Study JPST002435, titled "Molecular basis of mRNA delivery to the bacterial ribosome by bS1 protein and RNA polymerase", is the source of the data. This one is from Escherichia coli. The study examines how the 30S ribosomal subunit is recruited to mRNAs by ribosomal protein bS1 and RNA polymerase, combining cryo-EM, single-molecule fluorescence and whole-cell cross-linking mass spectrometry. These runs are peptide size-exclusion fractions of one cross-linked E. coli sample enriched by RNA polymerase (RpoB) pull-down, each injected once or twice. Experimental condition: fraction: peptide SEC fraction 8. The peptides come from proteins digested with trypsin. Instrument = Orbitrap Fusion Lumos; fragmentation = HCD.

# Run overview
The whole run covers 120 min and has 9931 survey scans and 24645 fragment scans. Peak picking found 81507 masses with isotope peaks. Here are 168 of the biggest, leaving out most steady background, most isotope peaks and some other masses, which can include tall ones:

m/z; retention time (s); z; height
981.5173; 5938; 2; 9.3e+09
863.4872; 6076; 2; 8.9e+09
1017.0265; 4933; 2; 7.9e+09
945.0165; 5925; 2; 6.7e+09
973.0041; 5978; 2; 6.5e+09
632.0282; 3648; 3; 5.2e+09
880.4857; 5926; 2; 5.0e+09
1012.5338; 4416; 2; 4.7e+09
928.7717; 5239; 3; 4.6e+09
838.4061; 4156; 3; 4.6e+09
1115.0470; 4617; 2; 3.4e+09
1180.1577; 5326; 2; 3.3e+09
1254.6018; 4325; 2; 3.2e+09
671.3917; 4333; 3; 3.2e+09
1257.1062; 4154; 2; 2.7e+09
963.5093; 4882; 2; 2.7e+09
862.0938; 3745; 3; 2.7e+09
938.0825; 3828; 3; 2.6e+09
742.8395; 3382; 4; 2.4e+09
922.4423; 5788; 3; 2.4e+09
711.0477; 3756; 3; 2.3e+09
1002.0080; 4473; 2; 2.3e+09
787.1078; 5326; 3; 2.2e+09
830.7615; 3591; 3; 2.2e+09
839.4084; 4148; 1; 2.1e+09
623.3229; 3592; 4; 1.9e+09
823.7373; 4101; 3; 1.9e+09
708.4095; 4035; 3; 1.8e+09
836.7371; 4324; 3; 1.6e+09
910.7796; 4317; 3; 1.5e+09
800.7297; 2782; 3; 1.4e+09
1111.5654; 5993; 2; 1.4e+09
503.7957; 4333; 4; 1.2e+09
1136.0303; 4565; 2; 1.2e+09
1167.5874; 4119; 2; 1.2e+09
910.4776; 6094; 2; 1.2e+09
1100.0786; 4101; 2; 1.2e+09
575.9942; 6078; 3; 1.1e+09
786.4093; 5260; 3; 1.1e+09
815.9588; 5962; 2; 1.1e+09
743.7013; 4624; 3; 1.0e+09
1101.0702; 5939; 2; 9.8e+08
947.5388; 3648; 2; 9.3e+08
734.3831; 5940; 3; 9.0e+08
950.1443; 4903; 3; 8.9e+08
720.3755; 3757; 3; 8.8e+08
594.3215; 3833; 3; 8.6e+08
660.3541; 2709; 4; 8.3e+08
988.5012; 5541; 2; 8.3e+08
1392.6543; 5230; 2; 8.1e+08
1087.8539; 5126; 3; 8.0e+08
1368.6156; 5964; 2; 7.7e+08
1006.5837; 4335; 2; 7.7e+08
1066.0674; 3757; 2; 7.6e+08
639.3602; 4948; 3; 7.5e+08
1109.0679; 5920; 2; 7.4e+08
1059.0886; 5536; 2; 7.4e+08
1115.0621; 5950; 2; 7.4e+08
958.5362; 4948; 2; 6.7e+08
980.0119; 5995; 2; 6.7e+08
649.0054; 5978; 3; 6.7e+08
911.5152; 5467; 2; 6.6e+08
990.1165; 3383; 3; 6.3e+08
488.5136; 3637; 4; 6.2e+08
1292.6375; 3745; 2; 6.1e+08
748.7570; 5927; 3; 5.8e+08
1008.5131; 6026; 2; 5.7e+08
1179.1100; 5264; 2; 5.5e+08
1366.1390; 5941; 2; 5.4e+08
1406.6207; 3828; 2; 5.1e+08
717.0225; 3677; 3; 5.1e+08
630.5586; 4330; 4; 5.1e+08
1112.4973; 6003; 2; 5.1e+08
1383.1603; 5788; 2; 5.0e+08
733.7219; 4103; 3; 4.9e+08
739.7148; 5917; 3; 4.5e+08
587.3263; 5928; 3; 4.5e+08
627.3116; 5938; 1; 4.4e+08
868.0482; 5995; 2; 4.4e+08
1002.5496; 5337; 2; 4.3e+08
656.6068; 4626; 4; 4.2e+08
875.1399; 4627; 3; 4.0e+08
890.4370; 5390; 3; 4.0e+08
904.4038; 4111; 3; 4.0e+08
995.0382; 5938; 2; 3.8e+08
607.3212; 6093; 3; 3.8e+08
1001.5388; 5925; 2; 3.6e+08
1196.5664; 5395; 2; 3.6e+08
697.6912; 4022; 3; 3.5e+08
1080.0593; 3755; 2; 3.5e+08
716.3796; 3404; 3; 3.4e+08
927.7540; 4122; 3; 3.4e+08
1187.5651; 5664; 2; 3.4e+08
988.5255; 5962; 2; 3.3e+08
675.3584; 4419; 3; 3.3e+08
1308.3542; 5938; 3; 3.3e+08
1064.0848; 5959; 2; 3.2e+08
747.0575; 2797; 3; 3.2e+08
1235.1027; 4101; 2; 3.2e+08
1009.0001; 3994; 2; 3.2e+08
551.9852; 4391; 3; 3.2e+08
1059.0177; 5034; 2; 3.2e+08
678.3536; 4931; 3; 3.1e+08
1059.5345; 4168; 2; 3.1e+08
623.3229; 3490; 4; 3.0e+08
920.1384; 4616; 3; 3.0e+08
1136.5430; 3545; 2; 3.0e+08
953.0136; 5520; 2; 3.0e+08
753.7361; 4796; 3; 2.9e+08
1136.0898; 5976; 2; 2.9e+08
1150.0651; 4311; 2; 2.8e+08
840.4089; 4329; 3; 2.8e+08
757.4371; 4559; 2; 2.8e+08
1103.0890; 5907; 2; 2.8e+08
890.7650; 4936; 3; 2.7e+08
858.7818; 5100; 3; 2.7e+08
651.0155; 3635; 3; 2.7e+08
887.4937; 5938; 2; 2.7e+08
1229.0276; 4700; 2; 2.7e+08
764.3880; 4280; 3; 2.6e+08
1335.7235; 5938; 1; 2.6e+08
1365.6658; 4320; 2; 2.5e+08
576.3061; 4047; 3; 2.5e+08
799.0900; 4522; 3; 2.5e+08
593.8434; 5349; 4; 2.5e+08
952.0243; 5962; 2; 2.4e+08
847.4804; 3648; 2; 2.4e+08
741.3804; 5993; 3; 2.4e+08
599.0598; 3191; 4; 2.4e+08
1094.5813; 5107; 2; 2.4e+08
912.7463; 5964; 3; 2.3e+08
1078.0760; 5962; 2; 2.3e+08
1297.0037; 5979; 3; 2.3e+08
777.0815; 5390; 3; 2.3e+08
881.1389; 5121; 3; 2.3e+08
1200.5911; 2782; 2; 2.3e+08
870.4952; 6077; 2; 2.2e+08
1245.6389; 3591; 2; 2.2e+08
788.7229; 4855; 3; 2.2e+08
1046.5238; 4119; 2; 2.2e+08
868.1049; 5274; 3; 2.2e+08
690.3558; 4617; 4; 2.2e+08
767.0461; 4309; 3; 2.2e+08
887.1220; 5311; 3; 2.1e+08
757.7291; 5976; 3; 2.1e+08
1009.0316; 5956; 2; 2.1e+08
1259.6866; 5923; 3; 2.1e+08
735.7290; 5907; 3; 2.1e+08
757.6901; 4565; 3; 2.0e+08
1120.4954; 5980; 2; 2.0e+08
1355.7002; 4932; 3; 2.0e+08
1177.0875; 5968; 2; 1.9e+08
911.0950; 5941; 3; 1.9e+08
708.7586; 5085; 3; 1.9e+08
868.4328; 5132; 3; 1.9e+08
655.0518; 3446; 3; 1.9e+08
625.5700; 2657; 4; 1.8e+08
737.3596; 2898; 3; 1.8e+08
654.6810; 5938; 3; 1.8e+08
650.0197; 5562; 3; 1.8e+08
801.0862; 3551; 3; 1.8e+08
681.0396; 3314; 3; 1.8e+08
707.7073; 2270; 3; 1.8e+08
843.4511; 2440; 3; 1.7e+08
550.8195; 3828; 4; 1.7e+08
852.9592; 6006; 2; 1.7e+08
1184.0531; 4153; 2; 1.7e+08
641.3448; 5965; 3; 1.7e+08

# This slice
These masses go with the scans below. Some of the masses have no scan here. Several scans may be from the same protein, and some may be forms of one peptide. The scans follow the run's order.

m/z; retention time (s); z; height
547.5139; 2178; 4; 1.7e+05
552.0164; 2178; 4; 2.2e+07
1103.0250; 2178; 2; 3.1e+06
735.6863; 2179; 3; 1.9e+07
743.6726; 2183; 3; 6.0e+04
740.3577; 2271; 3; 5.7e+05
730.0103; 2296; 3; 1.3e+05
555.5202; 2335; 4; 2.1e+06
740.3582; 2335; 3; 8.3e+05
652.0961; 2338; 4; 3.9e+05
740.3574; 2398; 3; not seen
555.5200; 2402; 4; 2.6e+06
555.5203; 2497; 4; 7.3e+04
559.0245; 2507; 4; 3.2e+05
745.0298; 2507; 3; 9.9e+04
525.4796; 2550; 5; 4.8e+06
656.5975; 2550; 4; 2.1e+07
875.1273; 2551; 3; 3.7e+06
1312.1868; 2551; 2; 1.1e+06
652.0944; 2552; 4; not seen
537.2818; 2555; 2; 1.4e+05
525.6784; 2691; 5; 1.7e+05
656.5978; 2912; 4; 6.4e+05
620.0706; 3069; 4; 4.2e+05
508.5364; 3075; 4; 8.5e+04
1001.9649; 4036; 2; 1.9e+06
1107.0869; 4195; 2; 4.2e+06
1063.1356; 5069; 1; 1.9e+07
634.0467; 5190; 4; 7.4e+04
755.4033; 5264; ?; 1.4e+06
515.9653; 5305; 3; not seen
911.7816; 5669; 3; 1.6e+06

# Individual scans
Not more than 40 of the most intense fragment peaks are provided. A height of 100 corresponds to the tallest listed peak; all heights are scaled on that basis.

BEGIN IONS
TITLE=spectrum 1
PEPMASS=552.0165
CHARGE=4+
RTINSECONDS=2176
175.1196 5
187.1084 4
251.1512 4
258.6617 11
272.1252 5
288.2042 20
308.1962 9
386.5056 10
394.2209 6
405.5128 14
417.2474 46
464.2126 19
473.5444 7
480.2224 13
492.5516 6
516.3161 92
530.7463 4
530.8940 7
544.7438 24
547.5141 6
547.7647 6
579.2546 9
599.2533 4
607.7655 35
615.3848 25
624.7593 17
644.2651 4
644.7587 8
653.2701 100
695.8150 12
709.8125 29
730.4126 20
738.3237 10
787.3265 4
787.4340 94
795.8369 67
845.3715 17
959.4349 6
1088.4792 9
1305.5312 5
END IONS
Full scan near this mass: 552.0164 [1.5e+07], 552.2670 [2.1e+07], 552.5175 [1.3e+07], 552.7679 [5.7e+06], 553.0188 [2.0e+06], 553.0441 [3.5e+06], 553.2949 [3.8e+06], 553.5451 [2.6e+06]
Potential peptides:
1. LHVHDENNEC(cam)GIGDVVEIR	confident, 99%
Peak assignments: y1 = 175.1196; b2 = 251.1512; y4(2+) = 258.6617; GDV internal = 272.1252; y2 = 288.2042; y5(2+) = 308.1962; y7(2+) = 394.2209; y3 = 417.2474; b12(3+) = 473.5444; b8(2+) = 480.2224; b13(3+) = 492.5516; y4 = 516.3161; b14(3+) = 530.8940; b9(2+) = 544.7438; prec-18(4+) = 547.5141; prec-17(4+) = 547.7647; y5 = 615.3848; b10(2+) = 624.7593; b11-18(2+) = 644.2651; b11-17(2+) = 644.7587; b11(2+) = 653.2701; b12(2+) = 709.8125; y6 = 730.4126; b13(2+) = 738.3237; b14-17(2+) = 787.3265; y7 = 787.4340; b14(2+) = 795.8369; b15(2+) = 845.3715; b8 = 959.4349; b9 = 1088.4792; b11 = 1305.5312

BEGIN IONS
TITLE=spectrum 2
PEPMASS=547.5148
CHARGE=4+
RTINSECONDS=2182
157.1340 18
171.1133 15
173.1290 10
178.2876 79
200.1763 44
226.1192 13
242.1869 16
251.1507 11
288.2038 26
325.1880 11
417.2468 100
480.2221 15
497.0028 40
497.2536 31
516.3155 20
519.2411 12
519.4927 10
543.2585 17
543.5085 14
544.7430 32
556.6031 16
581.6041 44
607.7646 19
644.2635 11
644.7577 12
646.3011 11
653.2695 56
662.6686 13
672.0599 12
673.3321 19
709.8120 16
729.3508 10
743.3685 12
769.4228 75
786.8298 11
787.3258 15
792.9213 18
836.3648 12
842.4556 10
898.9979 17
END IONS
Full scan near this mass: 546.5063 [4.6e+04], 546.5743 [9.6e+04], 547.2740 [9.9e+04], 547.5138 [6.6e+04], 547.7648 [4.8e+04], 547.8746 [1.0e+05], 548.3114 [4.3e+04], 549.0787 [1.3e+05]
Compared with scan 1, this peptide measures about 18.01 Da lighter. Recurring here: that scan's b2, b8(2+), b9(2+), b11(2+), b12(2+), y2, y3 and y4. Shifted by that mass, divided by the ion's charge: scan 1's b14(2+) to 786.8298, b15(2+) to 836.3648, y7 to 769.4228.
Potential peptides:
1. LHVHDENNEC(cam)GIGD(-h2o)VVEIR	fairly confident, 85%
Peak assignments: GI internal = 171.1133; b2 = 251.1507; y2 = 288.2038; y3 = 417.2468; b8(2+) = 480.2221; y4 = 516.3155; y18(4+) = 519.2411; y18(4+)+i = 519.4927; prec-17(4+) = 543.2585; prec-17(4+)+i = 543.5085; b9(2+) = 544.7430; b11-18(2+) = 644.2635; b11-17(2+) = 644.7577; y17(3+) = 646.3011; b11(2+) = 653.2695; b12(2+) = 709.8120; y7 = 769.4228; b14(2+) = 786.8298; b14(2+)+i = 787.3258; b15(2+) = 836.3648

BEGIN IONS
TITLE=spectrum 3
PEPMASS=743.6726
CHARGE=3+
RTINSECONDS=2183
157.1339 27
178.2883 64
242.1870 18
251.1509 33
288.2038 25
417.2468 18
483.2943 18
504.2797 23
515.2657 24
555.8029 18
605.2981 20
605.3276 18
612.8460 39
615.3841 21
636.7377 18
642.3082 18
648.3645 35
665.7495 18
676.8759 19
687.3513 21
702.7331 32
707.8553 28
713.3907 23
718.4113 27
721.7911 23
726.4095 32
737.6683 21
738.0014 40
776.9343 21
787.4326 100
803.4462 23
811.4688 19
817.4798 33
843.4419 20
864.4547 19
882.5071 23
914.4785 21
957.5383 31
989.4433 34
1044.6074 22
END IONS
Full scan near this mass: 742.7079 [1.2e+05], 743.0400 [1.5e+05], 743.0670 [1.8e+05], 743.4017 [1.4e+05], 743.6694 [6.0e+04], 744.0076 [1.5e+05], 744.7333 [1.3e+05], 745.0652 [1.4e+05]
Potential peptides:
1. LHVHDENNEC(cam)GIGDVVEIR plus an aluminium ion in place of three protons (+23.958 Da), site not determined	tentative, 40%
Peak assignments: b2 = 251.1509; y2 = 288.2038; y3 = 417.2468; y5 = 615.3841; b10(2+) = 636.7377; y6-17 = 713.3907; b12(2+) = 721.7911; prec-18(3+) = 737.6683; prec-17(3+) = 738.0014; y7 = 787.4326; y8-18 = 882.5071; y9 = 957.5383

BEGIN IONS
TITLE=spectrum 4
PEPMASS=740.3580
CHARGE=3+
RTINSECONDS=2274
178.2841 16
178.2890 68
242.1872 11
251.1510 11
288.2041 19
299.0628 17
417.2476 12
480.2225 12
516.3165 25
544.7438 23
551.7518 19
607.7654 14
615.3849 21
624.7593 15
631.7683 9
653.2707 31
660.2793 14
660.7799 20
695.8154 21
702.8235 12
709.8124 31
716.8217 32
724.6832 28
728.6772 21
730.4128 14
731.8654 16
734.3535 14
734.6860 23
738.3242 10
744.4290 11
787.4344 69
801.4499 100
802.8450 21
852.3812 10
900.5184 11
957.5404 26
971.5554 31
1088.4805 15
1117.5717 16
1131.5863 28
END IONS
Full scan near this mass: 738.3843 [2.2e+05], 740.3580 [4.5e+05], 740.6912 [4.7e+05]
Potential peptides: unassigned

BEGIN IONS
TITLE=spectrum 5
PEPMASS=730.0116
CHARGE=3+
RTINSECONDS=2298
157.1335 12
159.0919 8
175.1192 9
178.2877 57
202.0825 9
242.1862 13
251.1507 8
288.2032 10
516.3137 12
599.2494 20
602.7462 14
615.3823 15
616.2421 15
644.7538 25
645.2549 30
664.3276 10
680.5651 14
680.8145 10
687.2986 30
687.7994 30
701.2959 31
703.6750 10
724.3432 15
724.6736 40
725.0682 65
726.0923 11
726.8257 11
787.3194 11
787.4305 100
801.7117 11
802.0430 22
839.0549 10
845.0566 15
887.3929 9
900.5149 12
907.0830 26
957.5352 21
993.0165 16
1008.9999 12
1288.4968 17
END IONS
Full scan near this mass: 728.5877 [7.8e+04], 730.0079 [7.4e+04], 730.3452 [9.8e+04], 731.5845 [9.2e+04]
Potential peptides:
1. LHVHDENN(-nh3)EC(cam)GIGDVVEIR	doubtful, 20%
2. LHVHDEN(-nh3)NEC(cam)GIGDVVEIR	doubtful, 20%
The fragments leave the site open.
Peak assignments (top candidate): y1 = 175.1192; b2 = 251.1507; y2 = 288.2032; y4 = 516.3137; y5 = 615.3823; b10(2+) = 616.2421; b11(2+) = 644.7538; b11(2+)+i = 645.2549; b12(2+) = 701.2959; b14(2+) = 787.3194; y7 = 787.4305; y8 = 900.5149; y9 = 957.5352; b11 = 1288.4968

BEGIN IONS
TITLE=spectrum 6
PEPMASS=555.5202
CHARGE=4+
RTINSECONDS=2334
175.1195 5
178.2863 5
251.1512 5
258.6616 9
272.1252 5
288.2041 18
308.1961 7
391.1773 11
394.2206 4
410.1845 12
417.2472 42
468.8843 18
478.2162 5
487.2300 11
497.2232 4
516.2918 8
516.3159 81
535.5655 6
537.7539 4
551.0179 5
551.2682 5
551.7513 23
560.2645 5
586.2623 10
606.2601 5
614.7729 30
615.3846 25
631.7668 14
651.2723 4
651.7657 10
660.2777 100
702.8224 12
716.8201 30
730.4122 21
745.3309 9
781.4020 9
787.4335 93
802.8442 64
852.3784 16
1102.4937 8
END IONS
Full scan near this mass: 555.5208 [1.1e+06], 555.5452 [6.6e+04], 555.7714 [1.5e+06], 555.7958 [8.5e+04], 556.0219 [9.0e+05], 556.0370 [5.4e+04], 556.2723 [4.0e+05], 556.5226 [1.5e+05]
Relative to scan 1, the neutral mass is about 14.01 Da heavier. Shared peaks include scan 1's y3, y4, y4(2+), y5, y5(2+), y6, y7 and y7(2+). Moved by the same mass, divided by the ion's charge: that scan's b8(2+) to 487.2300, b9 to 1102.4937, b9(2+) to 551.7513, b10(2+) to 631.7668, b11(2+) to 660.2777.
Potential peptides:
1. LHVHDE(me)NNEC(cam)GIGDVVEIR	tentative, 55%
2. LHVHD(me)ENNEC(cam)GIGDVVEIR	doubtful, 25%
3. LHVHDENNE(me)C(cam)GIGDVVEIR	doubtful, 5%
The fragments leave the site open.
Peak assignments (top candidate): y1 = 175.1195; b2 = 251.1512; y4(2+) = 258.6616; GDV internal = 272.1252; y2 = 288.2041; y5(2+) = 308.1961; y7(2+) = 394.2206; y3 = 417.2472; b12(3+) = 478.2162; b8(2+) = 487.2300; b13(3+) = 497.2232; y4 = 516.3159; b14(3+) = 535.5655; prec-18(4+) = 551.0179; prec-17(4+) = 551.2682; b9(2+) = 551.7513; y5 = 615.3846; b10(2+) = 631.7668; b11-18(2+) = 651.2723; b11-17(2+) = 651.7657; b11(2+) = 660.2777; b12(2+) = 716.8201; y6 = 730.4122; b13(2+) = 745.3309; y7 = 787.4335; b14(2+) = 802.8442; b15(2+) = 852.3784; b9 = 1102.4937

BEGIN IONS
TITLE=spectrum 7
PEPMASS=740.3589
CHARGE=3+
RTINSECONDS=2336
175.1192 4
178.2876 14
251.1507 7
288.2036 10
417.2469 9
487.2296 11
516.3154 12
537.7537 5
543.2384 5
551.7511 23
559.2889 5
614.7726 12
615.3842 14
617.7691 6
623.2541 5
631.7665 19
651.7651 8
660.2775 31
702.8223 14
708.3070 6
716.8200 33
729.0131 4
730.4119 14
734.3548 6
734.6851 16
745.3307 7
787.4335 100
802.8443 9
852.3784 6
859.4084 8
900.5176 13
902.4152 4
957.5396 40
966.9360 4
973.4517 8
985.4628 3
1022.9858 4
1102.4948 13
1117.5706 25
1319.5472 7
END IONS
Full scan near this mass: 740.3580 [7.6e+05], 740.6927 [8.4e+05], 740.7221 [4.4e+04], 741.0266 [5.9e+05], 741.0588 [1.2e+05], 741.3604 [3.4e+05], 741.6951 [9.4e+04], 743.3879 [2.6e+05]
Relative to scan 1, this peptide measures about 14.02 Da heavier. Recurring here: that scan's b2, y1, y2, y3, y4, y5, y6 and y7. Moved by the same mass, divided by the ion's charge: scan 1's b8 to 973.4517, b8(2+) to 487.2296, b9 to 1102.4948, b9(2+) to 551.7511, b10(2+) to 631.7665.
Potential peptides:
1. LHVHDE(me)NNEC(cam)GIGDVVEIR	tentative, 60%
2. LHVHD(me)ENNEC(cam)GIGDVVEIR	doubtful, 25%
The fragments leave the site open.
Peak assignments (top candidate): y1 = 175.1192; b2 = 251.1507; y2 = 288.2036; y3 = 417.2469; b8(2+) = 487.2296; y4 = 516.3154; b9-17(2+) = 543.2384; b9(2+) = 551.7511; y10(2+) = 559.2889; y5 = 615.3842; b10-17(2+) = 623.2541; b10(2+) = 631.7665; b11-17(2+) = 651.7651; b11(2+) = 660.2775; b12-17(2+) = 708.3070; b12(2+) = 716.8200; y6 = 730.4119; prec-18(3+) = 734.3548; prec-17(3+) = 734.6851; b13(2+) = 745.3307; y7 = 787.4335; b14(2+) = 802.8443; b15(2+) = 852.3784; b7 = 859.4084; y8 = 900.5176; y9 = 957.5396; b8 = 973.4517; b18(2+) = 1022.9858; b9 = 1102.4948; y10 = 1117.5706; b11 = 1319.5472

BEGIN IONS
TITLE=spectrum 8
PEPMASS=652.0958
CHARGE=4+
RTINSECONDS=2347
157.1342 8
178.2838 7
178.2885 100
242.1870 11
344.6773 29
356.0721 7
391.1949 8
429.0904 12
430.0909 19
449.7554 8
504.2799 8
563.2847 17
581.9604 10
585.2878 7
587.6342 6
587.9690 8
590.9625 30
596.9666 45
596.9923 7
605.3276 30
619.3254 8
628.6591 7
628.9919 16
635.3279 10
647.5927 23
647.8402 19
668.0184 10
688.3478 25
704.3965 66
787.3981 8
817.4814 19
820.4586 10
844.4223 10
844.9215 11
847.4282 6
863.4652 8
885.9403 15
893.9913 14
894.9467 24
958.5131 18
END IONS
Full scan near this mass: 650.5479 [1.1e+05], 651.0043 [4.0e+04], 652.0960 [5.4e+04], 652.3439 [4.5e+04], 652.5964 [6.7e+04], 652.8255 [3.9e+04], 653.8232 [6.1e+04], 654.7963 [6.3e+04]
Potential peptides:
1. KQVSD(-h2o)GVAHIHASFNNTIVTITDR	doubtful, 10%
2. KQVS(-h2o)DGVAHIHASFNNTIVTITDR	doubtful, 10%
3. KQVSDGVAHIHAS(-h2o)FNNTIVTITDR	doubtful, 10%
The fragments leave the site open.
Peak assignments (top candidate): y3 = 391.1949; y4 = 504.2799; b16(3+) = 563.2847; b17(3+) = 596.9666; y5 = 605.3276; prec-18(4+) = 647.5927; prec-17(4+) = 647.8402; y6 = 704.3965; b15(2+) = 787.3981; y7 = 817.4814; b16(2+) = 844.4223; b16(2+)+i = 844.9215; b17-18(2+) = 885.9403; b17(2+) = 894.9467

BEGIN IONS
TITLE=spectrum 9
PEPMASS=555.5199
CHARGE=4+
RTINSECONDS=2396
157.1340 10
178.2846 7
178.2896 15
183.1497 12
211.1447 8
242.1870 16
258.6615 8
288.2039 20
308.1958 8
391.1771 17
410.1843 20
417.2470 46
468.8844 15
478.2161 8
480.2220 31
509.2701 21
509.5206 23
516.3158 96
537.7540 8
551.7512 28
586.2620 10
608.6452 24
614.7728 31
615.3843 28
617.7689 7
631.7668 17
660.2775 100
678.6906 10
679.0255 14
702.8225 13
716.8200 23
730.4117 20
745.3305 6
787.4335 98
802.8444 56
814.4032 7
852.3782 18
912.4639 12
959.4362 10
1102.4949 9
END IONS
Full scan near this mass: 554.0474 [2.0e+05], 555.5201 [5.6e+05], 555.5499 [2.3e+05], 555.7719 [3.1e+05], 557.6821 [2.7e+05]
Compared with scan 1, this peptide measures about 14.01 Da heavier. The peaks in common include scan 1's y2, y3, y4, y4(2+), y5, y5(2+), y6 and y7. Shifted by that mass, divided by the ion's charge: that scan's b9 to 1102.4949, b9(2+) to 551.7512, b10(2+) to 631.7668, b11(2+) to 660.2775, b12(2+) to 716.8200.
Potential peptides:
1. LHVHDENNE(me)C(cam)GIGDVVEIR	fairly confident, 85%
Peak assignments: y4(2+) = 258.6615; y2 = 288.2039; y5(2+) = 308.1958; y3 = 417.2470; b12(3+) = 478.2161; b8(2+) = 480.2220; y4 = 516.3158; b9(2+) = 551.7512; y5 = 615.3843; b10(2+) = 631.7668; b11(2+) = 660.2775; b12(2+) = 716.8200; y6 = 730.4117; b13(2+) = 745.3305; y7 = 787.4335; b14(2+) = 802.8444; b15(2+) = 852.3782; b8 = 959.4362; b9 = 1102.4949

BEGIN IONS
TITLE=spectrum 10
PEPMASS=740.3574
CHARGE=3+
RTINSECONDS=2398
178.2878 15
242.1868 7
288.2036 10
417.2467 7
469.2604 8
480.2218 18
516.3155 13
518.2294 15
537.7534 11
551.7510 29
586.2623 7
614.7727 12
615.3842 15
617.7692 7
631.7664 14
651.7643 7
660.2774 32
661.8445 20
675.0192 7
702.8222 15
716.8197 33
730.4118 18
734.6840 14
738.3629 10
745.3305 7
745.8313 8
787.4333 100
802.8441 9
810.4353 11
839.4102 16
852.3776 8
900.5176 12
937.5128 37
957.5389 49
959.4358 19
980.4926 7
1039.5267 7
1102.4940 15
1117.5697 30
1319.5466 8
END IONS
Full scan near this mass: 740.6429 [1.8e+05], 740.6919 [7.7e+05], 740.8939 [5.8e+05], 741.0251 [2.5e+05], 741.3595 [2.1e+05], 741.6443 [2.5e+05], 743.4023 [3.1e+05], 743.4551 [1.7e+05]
The same neutral mass as scan 9, at another charge and at about the same time. Shared peaks include that scan's b14(2+), b15(2+), y2, y3, y4, y5, y6 and y7.
Potential peptides:
1. LHVHDENNE(me)C(cam)GIGDVVEIR	fairly confident, 85%
Peak assignments: y2 = 288.2036; y3 = 417.2467; b8(2+) = 480.2218; y4 = 516.3155; b9(2+) = 551.7510; y5 = 615.3842; b10(2+) = 631.7664; b11-17(2+) = 651.7643; b11(2+) = 660.2774; b12(2+) = 716.8197; y6 = 730.4118; prec-17(3+) = 734.6840; b13(2+) = 745.3305; b13(2+)+i = 745.8313; y7 = 787.4333; b14(2+) = 802.8441; b15(2+) = 852.3776; y8 = 900.5176; y9 = 957.5389; b8 = 959.4358; b9 = 1102.4940; y10 = 1117.5697; b11 = 1319.5466

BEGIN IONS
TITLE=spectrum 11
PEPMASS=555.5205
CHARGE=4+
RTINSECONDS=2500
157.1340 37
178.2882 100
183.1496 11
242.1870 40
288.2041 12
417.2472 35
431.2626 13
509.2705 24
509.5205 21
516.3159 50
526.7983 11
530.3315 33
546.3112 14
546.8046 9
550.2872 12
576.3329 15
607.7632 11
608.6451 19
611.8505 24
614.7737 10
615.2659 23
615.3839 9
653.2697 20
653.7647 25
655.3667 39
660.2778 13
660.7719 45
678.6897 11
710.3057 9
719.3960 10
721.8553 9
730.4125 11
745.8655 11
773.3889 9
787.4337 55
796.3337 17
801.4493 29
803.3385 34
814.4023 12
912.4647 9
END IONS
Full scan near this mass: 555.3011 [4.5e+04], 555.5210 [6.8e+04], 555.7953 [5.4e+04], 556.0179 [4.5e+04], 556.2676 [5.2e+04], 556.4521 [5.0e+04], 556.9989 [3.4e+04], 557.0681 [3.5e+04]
Potential peptides:
1. LHVHDENNEC(pam)GIGDVVEIR	doubtful, 30%
Peak assignments: y2 = 288.2041; y3 = 417.2472; y4 = 516.3159; y5 = 615.3839; b11(2+) = 660.2778; y6 = 730.4125; y7 = 787.4337

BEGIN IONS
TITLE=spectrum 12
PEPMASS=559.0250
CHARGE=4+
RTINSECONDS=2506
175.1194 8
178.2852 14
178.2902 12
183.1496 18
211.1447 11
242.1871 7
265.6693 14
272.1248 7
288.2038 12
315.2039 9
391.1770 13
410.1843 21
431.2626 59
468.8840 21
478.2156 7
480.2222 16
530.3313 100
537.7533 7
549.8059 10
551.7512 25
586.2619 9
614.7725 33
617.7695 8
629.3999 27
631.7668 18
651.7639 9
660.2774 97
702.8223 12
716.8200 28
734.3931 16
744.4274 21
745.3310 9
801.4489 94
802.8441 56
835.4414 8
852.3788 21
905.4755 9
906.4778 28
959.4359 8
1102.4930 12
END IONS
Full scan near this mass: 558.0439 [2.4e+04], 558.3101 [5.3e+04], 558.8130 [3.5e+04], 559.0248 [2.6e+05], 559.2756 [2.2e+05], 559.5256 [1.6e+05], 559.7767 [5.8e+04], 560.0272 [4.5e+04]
Compared with scan 9, this peptide measures about 14.02 Da heavier. The peaks in common include scan 9's b10(2+), b11(2+), b12(2+), b12(3+), b13(2+), b14(2+), b15(2+) and y2. Shifted by that mass, divided by the ion's charge: scan 9's y3 to 431.2626, y4 to 530.3313, y4(2+) to 265.6693, y5 to 629.3999, y5(2+) to 315.2039.
Potential peptides:
1. LHVHDENNE(me)C(cam)GIGDVVE(me)IR	fairly confident, 85%
Peak assignments: y1 = 175.1194; y4(2+) = 265.6693; GDV internal = 272.1248; y2 = 288.2038; y5(2+) = 315.2039; y3 = 431.2626; b12(3+) = 478.2156; b8(2+) = 480.2222; y4 = 530.3313; b9(2+) = 551.7512; y5 = 629.3999; b10(2+) = 631.7668; b11-17(2+) = 651.7639; b11(2+) = 660.2774; b12(2+) = 716.8200; y6 = 744.4274; b13(2+) = 745.3310; y7 = 801.4489; b14(2+) = 802.8441; b15(2+) = 852.3788; b8 = 959.4359; b9 = 1102.4930

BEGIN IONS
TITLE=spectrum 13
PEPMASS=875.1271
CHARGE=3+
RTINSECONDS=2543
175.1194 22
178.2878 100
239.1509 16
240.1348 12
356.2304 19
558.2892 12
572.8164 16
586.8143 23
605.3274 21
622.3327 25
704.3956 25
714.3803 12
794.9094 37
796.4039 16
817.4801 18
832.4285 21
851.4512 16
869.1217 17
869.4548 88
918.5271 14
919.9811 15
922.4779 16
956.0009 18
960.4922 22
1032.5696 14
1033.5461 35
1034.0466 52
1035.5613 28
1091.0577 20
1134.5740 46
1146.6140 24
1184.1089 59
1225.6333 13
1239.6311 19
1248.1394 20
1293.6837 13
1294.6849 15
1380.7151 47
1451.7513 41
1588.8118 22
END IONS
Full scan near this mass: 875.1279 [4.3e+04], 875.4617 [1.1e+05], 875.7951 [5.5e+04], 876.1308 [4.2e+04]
Potential peptides:
1. KQVSDGVAHIHASFNNTIVTITDR	confident, 99%
Peak assignments: y1 = 175.1194; b2-18 = 239.1509; b2-17 = 240.1348; b3 = 356.2304; b5 = 558.2892; b11(2+) = 586.8143; y5 = 605.3274; b12(2+) = 622.3327; y6 = 704.3956; b7 = 714.3803; y14(2+) = 794.9094; b15(2+) = 796.4039; y7 = 817.4801; y23(3+) = 832.4285; y15(2+) = 851.4512; prec-18(3+) = 869.1217; prec-17(3+) = 869.4548; y8 = 918.5271; y16(2+) = 919.9811; b9 = 922.4779; b18(2+) = 960.4922; y9 = 1032.5696; y19(2+) = 1033.5461; y19(2+)+i = 1034.0466; b10 = 1035.5613; y20(2+) = 1091.0577; y21(2+) = 1134.5740; y10 = 1146.6140; y22(2+) = 1184.1089; y23-17(2+) = 1239.6311; y23(2+) = 1248.1394; y11 = 1293.6837; y11+i = 1294.6849; y12 = 1380.7151; y13 = 1451.7513; y14 = 1588.8118

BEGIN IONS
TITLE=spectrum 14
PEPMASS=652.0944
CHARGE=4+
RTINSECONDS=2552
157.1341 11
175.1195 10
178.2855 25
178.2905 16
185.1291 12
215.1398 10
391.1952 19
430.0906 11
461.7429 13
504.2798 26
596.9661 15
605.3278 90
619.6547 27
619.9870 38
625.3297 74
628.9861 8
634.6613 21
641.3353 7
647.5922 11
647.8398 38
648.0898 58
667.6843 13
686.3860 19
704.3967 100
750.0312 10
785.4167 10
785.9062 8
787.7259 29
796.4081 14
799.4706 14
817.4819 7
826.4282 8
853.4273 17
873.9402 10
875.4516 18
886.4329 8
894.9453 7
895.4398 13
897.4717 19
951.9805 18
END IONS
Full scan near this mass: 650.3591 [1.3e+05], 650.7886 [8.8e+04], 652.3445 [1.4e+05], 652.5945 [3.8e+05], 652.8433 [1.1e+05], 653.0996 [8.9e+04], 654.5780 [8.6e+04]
Compared with scan 13, this peptide measures about 18.01 Da lighter. The peaks in common include scan 13's b15(2+), y1, y5, y6 and y7. Moved by the same mass, divided by the ion's charge: scan 13's y14(2+) to 785.9062, y23(3+) to 826.4282.
Potential peptides:
1. KQVSDGVAHIHASFNNT(-h2o)IVTITDR	fairly confident, 85%
Peak assignments: y1 = 175.1195; TI internal = 215.1398; y3 = 391.1952; b9(2+) = 461.7429; y4 = 504.2798; b17(3+) = 596.9661; y5 = 605.3278; b18(3+) = 634.6613; prec-18(4+) = 647.5922; prec-17(4+) = 647.8398; prec-17(4+)+i = 648.0898; b19(3+) = 667.6843; y6-18 = 686.3860; y6 = 704.3967; b8 = 785.4167; y14(2+) = 785.9062; b15(2+) = 796.4081; y7-18 = 799.4706; y7 = 817.4819; y23(3+) = 826.4282; b16(2+) = 853.4273; b17-17(2+) = 886.4329; b17(2+) = 894.9453; b17(2+)+i = 895.4398

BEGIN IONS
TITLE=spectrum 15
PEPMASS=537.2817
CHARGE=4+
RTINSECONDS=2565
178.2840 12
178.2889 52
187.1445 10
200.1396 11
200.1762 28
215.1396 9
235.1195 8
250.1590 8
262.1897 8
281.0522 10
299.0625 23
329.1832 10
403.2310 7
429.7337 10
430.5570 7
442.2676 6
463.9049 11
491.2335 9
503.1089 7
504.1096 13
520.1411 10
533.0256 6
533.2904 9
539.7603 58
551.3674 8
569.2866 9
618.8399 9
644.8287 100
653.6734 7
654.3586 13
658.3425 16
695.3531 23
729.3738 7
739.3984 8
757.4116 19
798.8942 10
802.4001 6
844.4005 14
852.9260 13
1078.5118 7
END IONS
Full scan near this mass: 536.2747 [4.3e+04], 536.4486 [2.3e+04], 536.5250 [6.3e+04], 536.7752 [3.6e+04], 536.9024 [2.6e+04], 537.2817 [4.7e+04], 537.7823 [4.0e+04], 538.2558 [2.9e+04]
Potential peptides:
1. ITNITDVTPIPHNGC(cam)RP(ox)PK	doubtful, 35%
2. ITNITDVTPIPHNGC(cam)RPP(ox)K	doubtful, 35%
The fragments leave the site open.
Peak assignments (top candidate): a2 = 187.1445; b2 = 215.1396; PH internal = 235.1195; b3 = 329.1832; b4 = 442.2676; y12(3+) = 463.9049; y8(2+) = 491.2335; prec-17(4+) = 533.0256; y9(2+) = 539.7603; y11(2+) = 644.8287; b6 = 658.3425; y12(2+) = 695.3531; b7-18 = 739.3984; b7 = 757.4116; y14(2+) = 802.4001; y7 = 844.4005; y15(2+) = 852.9260; y9 = 1078.5118

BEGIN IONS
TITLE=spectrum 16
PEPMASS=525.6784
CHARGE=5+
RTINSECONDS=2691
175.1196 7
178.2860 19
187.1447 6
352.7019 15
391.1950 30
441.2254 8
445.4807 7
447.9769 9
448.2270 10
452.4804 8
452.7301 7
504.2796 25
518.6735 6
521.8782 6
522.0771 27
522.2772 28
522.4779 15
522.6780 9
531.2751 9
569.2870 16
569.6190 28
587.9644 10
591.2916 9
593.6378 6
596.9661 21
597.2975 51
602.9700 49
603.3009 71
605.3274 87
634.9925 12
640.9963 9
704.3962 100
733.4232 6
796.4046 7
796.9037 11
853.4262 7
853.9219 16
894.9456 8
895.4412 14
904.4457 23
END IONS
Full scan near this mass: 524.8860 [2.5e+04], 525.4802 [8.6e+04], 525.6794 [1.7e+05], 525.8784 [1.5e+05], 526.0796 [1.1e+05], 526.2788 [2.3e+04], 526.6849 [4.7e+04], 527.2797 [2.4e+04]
Potential peptides:
1. KQVSDGVAHIHASFNN(deam)TIVTITDR	tentative, 40%
2. KQVSDGVAHIHASFN(deam)NTIVTITDR	doubtful, 20%
3. KQVSDGVAHIHASFNNTIVTITDR picked at isotope +1	doubtful, 15%
Peak assignments (top candidate): y1 = 175.1196; y6(2+) = 352.7019; y3 = 391.1950; y4 = 504.2796; prec-18(5+) = 522.0771; prec-18(5+)+i = 522.2772; prec-18(5+)+2i = 522.4779; prec-18(5+)+3i = 522.6780; b15(3+) = 531.2751; b16(3+) = 569.6190; b6-18 = 597.2975; b17(3+) = 603.3009; y5 = 605.3274; b18(3+) = 640.9963; y6 = 704.3962; b15(2+) = 796.4046; b15(2+)+i = 796.9037; b16(2+) = 853.9219; b17-18(2+) = 895.4412; b17(2+) = 904.4457

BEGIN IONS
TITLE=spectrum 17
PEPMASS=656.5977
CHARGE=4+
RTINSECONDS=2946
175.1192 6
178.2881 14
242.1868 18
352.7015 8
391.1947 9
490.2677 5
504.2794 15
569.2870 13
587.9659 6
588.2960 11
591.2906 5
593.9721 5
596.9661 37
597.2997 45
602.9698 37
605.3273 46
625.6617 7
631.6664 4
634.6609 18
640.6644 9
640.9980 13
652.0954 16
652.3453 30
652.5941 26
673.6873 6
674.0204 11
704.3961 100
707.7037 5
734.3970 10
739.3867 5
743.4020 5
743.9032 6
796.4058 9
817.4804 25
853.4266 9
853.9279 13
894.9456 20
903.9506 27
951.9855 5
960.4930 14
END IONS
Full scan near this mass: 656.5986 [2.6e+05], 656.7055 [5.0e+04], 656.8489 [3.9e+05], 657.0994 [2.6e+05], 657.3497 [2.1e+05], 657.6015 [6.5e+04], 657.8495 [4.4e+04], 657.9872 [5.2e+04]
Same neutral mass as scan 13, at another charge, but 7 min later. Recurring here: that scan's b15(2+), b18(2+), y1, y5, y6 and y7.
Potential peptides:
1. KQVSDGVAHIHASFNNTIVTITDR	fairly confident, 90%
Peak assignments: y1 = 175.1192; y6(2+) = 352.7015; y3 = 391.1947; y4 = 504.2794; b16(3+) = 569.2870; y5-17 = 588.2960; b6-18 = 597.2997; b17(3+) = 602.9698; y5 = 605.3273; b18(3+) = 640.6644; b18(3+)+i = 640.9980; prec-18(4+) = 652.0954; prec-17(4+) = 652.3453; prec-17(4+)+i = 652.5941; b19(3+) = 673.6873; b19(3+)+i = 674.0204; y6 = 704.3961; b14(2+) = 739.3867; b15(2+) = 796.4058; y7 = 817.4804; b16(2+) = 853.4266; b16(2+)+i = 853.9279; b17-18(2+) = 894.9456; b17(2+) = 903.9506; b18-17(2+) = 951.9855; b18(2+) = 960.4930

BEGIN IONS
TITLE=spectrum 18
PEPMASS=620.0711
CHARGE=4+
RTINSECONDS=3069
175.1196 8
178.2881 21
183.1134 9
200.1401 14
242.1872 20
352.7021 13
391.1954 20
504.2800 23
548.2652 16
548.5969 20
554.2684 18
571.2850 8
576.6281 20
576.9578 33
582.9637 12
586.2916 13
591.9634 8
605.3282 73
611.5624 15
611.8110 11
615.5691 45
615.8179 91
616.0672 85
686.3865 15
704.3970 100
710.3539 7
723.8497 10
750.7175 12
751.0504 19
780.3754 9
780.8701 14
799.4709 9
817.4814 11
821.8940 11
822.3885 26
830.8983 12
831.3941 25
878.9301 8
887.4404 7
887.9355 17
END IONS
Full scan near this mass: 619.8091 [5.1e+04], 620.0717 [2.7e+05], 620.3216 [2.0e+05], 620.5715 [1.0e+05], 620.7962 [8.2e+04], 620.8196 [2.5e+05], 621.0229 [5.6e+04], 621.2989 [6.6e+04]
Potential peptides:
1. QVSDGVAHIHAS(-h2o)FNNTIVTITDR	doubtful, 15%
2. QVSD(-h2o)GVAHIHASFNNTIVTITDR	doubtful, 10%
3. QVS(-h2o)DGVAHIHASFNNTIVTITDR	doubtful, 10%
The fragments leave the site open.
Peak assignments (top candidate): y1 = 175.1196; a2 = 200.1401; y6(2+) = 352.7021; y3 = 391.1954; y4 = 504.2800; b16(3+) = 554.2684; b6 = 586.2916; b17(3+) = 591.9634; y5 = 605.3282; prec-18(4+) = 615.5691; prec-17(4+) = 615.8179; prec-17(4+)+i = 616.0672; y6-18 = 686.3865; y6 = 704.3970; y21(3+) = 750.7175; y21(3+)+i = 751.0504; b15(2+) = 780.3754; b15(2+)+i = 780.8701; y7-18 = 799.4709; y7 = 817.4814; b16-18(2+) = 821.8940; b16-17(2+) = 822.3885; b16(2+) = 830.8983; b17-17(2+) = 878.9301; b17(2+) = 887.4404

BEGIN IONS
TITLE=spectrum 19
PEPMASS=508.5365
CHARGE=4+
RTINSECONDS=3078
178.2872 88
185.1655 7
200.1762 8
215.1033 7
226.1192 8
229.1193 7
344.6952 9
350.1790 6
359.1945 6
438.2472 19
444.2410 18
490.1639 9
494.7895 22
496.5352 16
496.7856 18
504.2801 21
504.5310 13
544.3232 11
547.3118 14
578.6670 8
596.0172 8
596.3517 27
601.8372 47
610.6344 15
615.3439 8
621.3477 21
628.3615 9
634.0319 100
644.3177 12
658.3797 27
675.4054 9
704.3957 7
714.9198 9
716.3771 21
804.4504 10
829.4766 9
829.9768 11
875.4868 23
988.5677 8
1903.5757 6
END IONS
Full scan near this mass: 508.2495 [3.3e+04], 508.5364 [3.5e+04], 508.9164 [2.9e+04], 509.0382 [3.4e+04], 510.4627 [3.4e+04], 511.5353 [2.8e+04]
Potential peptides:
1. MNKTQLIDVIAEKAELSK	confident, 99%
Peak assignments: DV internal = 215.1033; ID internal = 229.1193; b6-17(2+) = 350.1790; y8(2+) = 438.2472; y9(2+) = 494.7895; prec-17(4+) = 504.2801; prec-17(4+)+i = 504.5310; y10(2+) = 544.3232; y5 = 547.3118; y16(3+) = 596.0172; y11(2+) = 601.8372; y17(3+) = 634.0319; y12(2+) = 658.3797; y6 = 675.4054; y13(2+) = 714.9198; b6 = 716.3771; y7 = 804.4504; y8 = 875.4868; y9 = 988.5677

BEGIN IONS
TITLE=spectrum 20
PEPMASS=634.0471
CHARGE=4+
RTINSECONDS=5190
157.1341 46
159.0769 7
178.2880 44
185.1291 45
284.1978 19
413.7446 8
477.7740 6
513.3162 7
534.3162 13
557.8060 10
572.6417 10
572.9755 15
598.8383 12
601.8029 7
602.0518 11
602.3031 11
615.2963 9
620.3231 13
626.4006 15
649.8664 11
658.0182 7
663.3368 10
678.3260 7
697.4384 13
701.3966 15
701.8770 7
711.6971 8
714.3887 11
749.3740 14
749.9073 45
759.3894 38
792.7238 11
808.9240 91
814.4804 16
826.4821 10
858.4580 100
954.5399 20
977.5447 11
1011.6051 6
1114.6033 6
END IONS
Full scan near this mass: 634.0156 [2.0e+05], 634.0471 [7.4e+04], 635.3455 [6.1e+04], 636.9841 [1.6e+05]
Potential peptides: no peptide assigned

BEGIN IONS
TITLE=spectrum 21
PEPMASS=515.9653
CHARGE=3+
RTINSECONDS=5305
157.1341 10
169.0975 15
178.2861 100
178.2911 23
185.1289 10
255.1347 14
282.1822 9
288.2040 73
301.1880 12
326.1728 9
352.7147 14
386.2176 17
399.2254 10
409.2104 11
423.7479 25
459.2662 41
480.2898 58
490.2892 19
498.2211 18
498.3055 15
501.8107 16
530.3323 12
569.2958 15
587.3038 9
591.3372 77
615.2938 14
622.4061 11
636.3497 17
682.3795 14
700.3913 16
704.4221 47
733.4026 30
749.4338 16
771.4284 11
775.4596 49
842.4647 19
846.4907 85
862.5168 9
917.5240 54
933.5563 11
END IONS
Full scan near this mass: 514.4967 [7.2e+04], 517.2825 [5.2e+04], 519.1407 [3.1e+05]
Potential peptides:
1. AALE(me)STLAAITE(me)SLK	fairly confident, 85%
Peak assignments: AL-28 internal = 157.1341; AL internal = 185.1289; y6(2+) = 352.7147; b4 = 399.2254; y8(2+) = 423.7479; y9(2+) = 480.2898; y4 = 490.2892; b6-18 = 569.2958; b6 = 587.3038; y5 = 591.3372; b7-18 = 682.3795; b7 = 700.3913; y6 = 704.4221; b8 = 771.4284; y7 = 775.4596; b9 = 842.4647; y8 = 846.4907

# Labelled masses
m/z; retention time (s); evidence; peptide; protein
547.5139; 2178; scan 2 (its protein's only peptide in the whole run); LHVHDENNEC(cam)GIGD(-h2o)VVEIR; rpsQ (rests on one peptide)
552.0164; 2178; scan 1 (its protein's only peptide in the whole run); LHVHDENNEC(cam)GIGDVVEIR; rpsQ (rests on one peptide)
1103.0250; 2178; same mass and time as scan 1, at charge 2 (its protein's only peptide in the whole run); LHVHDENNEC(cam)GIGDVVEIR; rpsQ (rests on one peptide)
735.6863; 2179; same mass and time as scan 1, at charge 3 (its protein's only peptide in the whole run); LHVHDENNEC(cam)GIGDVVEIR; rpsQ (rests on one peptide)
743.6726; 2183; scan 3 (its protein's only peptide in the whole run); LHVHDENNEC(cam)GIGDVVEIR with an aluminium ion in place of three protons (+23.958 Da); the site is not settled (only a guess); rpsQ, if the peptide is right (rests on one peptide)
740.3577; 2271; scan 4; unlabelled; -
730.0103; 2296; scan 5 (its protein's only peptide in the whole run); LHVHDENN(-nh3)EC(cam)GIGDVVEIR (only a guess); rpsQ, if the peptide is right (rests on one peptide)
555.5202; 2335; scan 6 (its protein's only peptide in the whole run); LHVHDE(me)NNEC(cam)GIGDVVEIR (site uncertain); rpsQ (rests on one peptide)
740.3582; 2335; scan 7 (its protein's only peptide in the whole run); LHVHDE(me)NNEC(cam)GIGDVVEIR (site uncertain); rpsQ (rests on one peptide)
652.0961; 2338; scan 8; KQVSD(-h2o)GVAHIHASFNNTIVTITDR (only a guess); rpsK, if the peptide is right
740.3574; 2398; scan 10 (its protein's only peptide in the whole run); LHVHDENNE(me)C(cam)GIGDVVEIR; rpsQ (rests on one peptide)
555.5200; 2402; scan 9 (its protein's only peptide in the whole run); LHVHDENNE(me)C(cam)GIGDVVEIR; rpsQ (rests on one peptide)
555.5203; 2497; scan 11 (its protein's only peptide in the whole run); LHVHDENNEC(pam)GIGDVVEIR (only a guess); rpsQ, if the peptide is right (rests on one peptide)
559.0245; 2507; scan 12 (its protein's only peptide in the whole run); LHVHDENNE(me)C(cam)GIGDVVE(me)IR; rpsQ (rests on one peptide)
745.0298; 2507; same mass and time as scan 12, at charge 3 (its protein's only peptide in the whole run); LHVHDENNE(me)C(cam)GIGDVVE(me)IR; rpsQ (rests on one peptide)
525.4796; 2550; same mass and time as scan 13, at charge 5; KQVSDGVAHIHASFNNTIVTITDR; rpsK
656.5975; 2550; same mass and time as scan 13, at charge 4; KQVSDGVAHIHASFNNTIVTITDR; rpsK
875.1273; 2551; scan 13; KQVSDGVAHIHASFNNTIVTITDR; rpsK
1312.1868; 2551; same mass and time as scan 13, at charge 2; KQVSDGVAHIHASFNNTIVTITDR; rpsK
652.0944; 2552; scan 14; KQVSDGVAHIHASFNNT(-h2o)IVTITDR; rpsK
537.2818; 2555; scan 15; ITNITDVTPIPHNGC(cam)RP(ox)PK (only a guess); rpsK, if the peptide is right
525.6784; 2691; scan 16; KQVSDGVAHIHASFNN(deam)TIVTITDR (only a guess); rpsK, if the peptide is right
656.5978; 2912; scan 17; KQVSDGVAHIHASFNNTIVTITDR; rpsK
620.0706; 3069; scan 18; QVSDGVAHIHAS(-h2o)FNNTIVTITDR (only a guess); rpsK, if the peptide is right
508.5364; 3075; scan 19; MNKTQLIDVIAEKAELSK; hupA
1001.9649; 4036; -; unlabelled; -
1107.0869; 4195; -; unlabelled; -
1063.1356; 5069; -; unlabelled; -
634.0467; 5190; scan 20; unlabelled; -
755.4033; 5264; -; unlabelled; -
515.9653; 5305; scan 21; AALE(me)STLAAITE(me)SLK; hupA
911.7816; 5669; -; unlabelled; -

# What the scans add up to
- Scans 19 and 21: 2 peptides of DNA-binding protein HU-alpha (hupA, P0ACF2). These scans cover residues 1-18 and 23-37 of its 90 residues.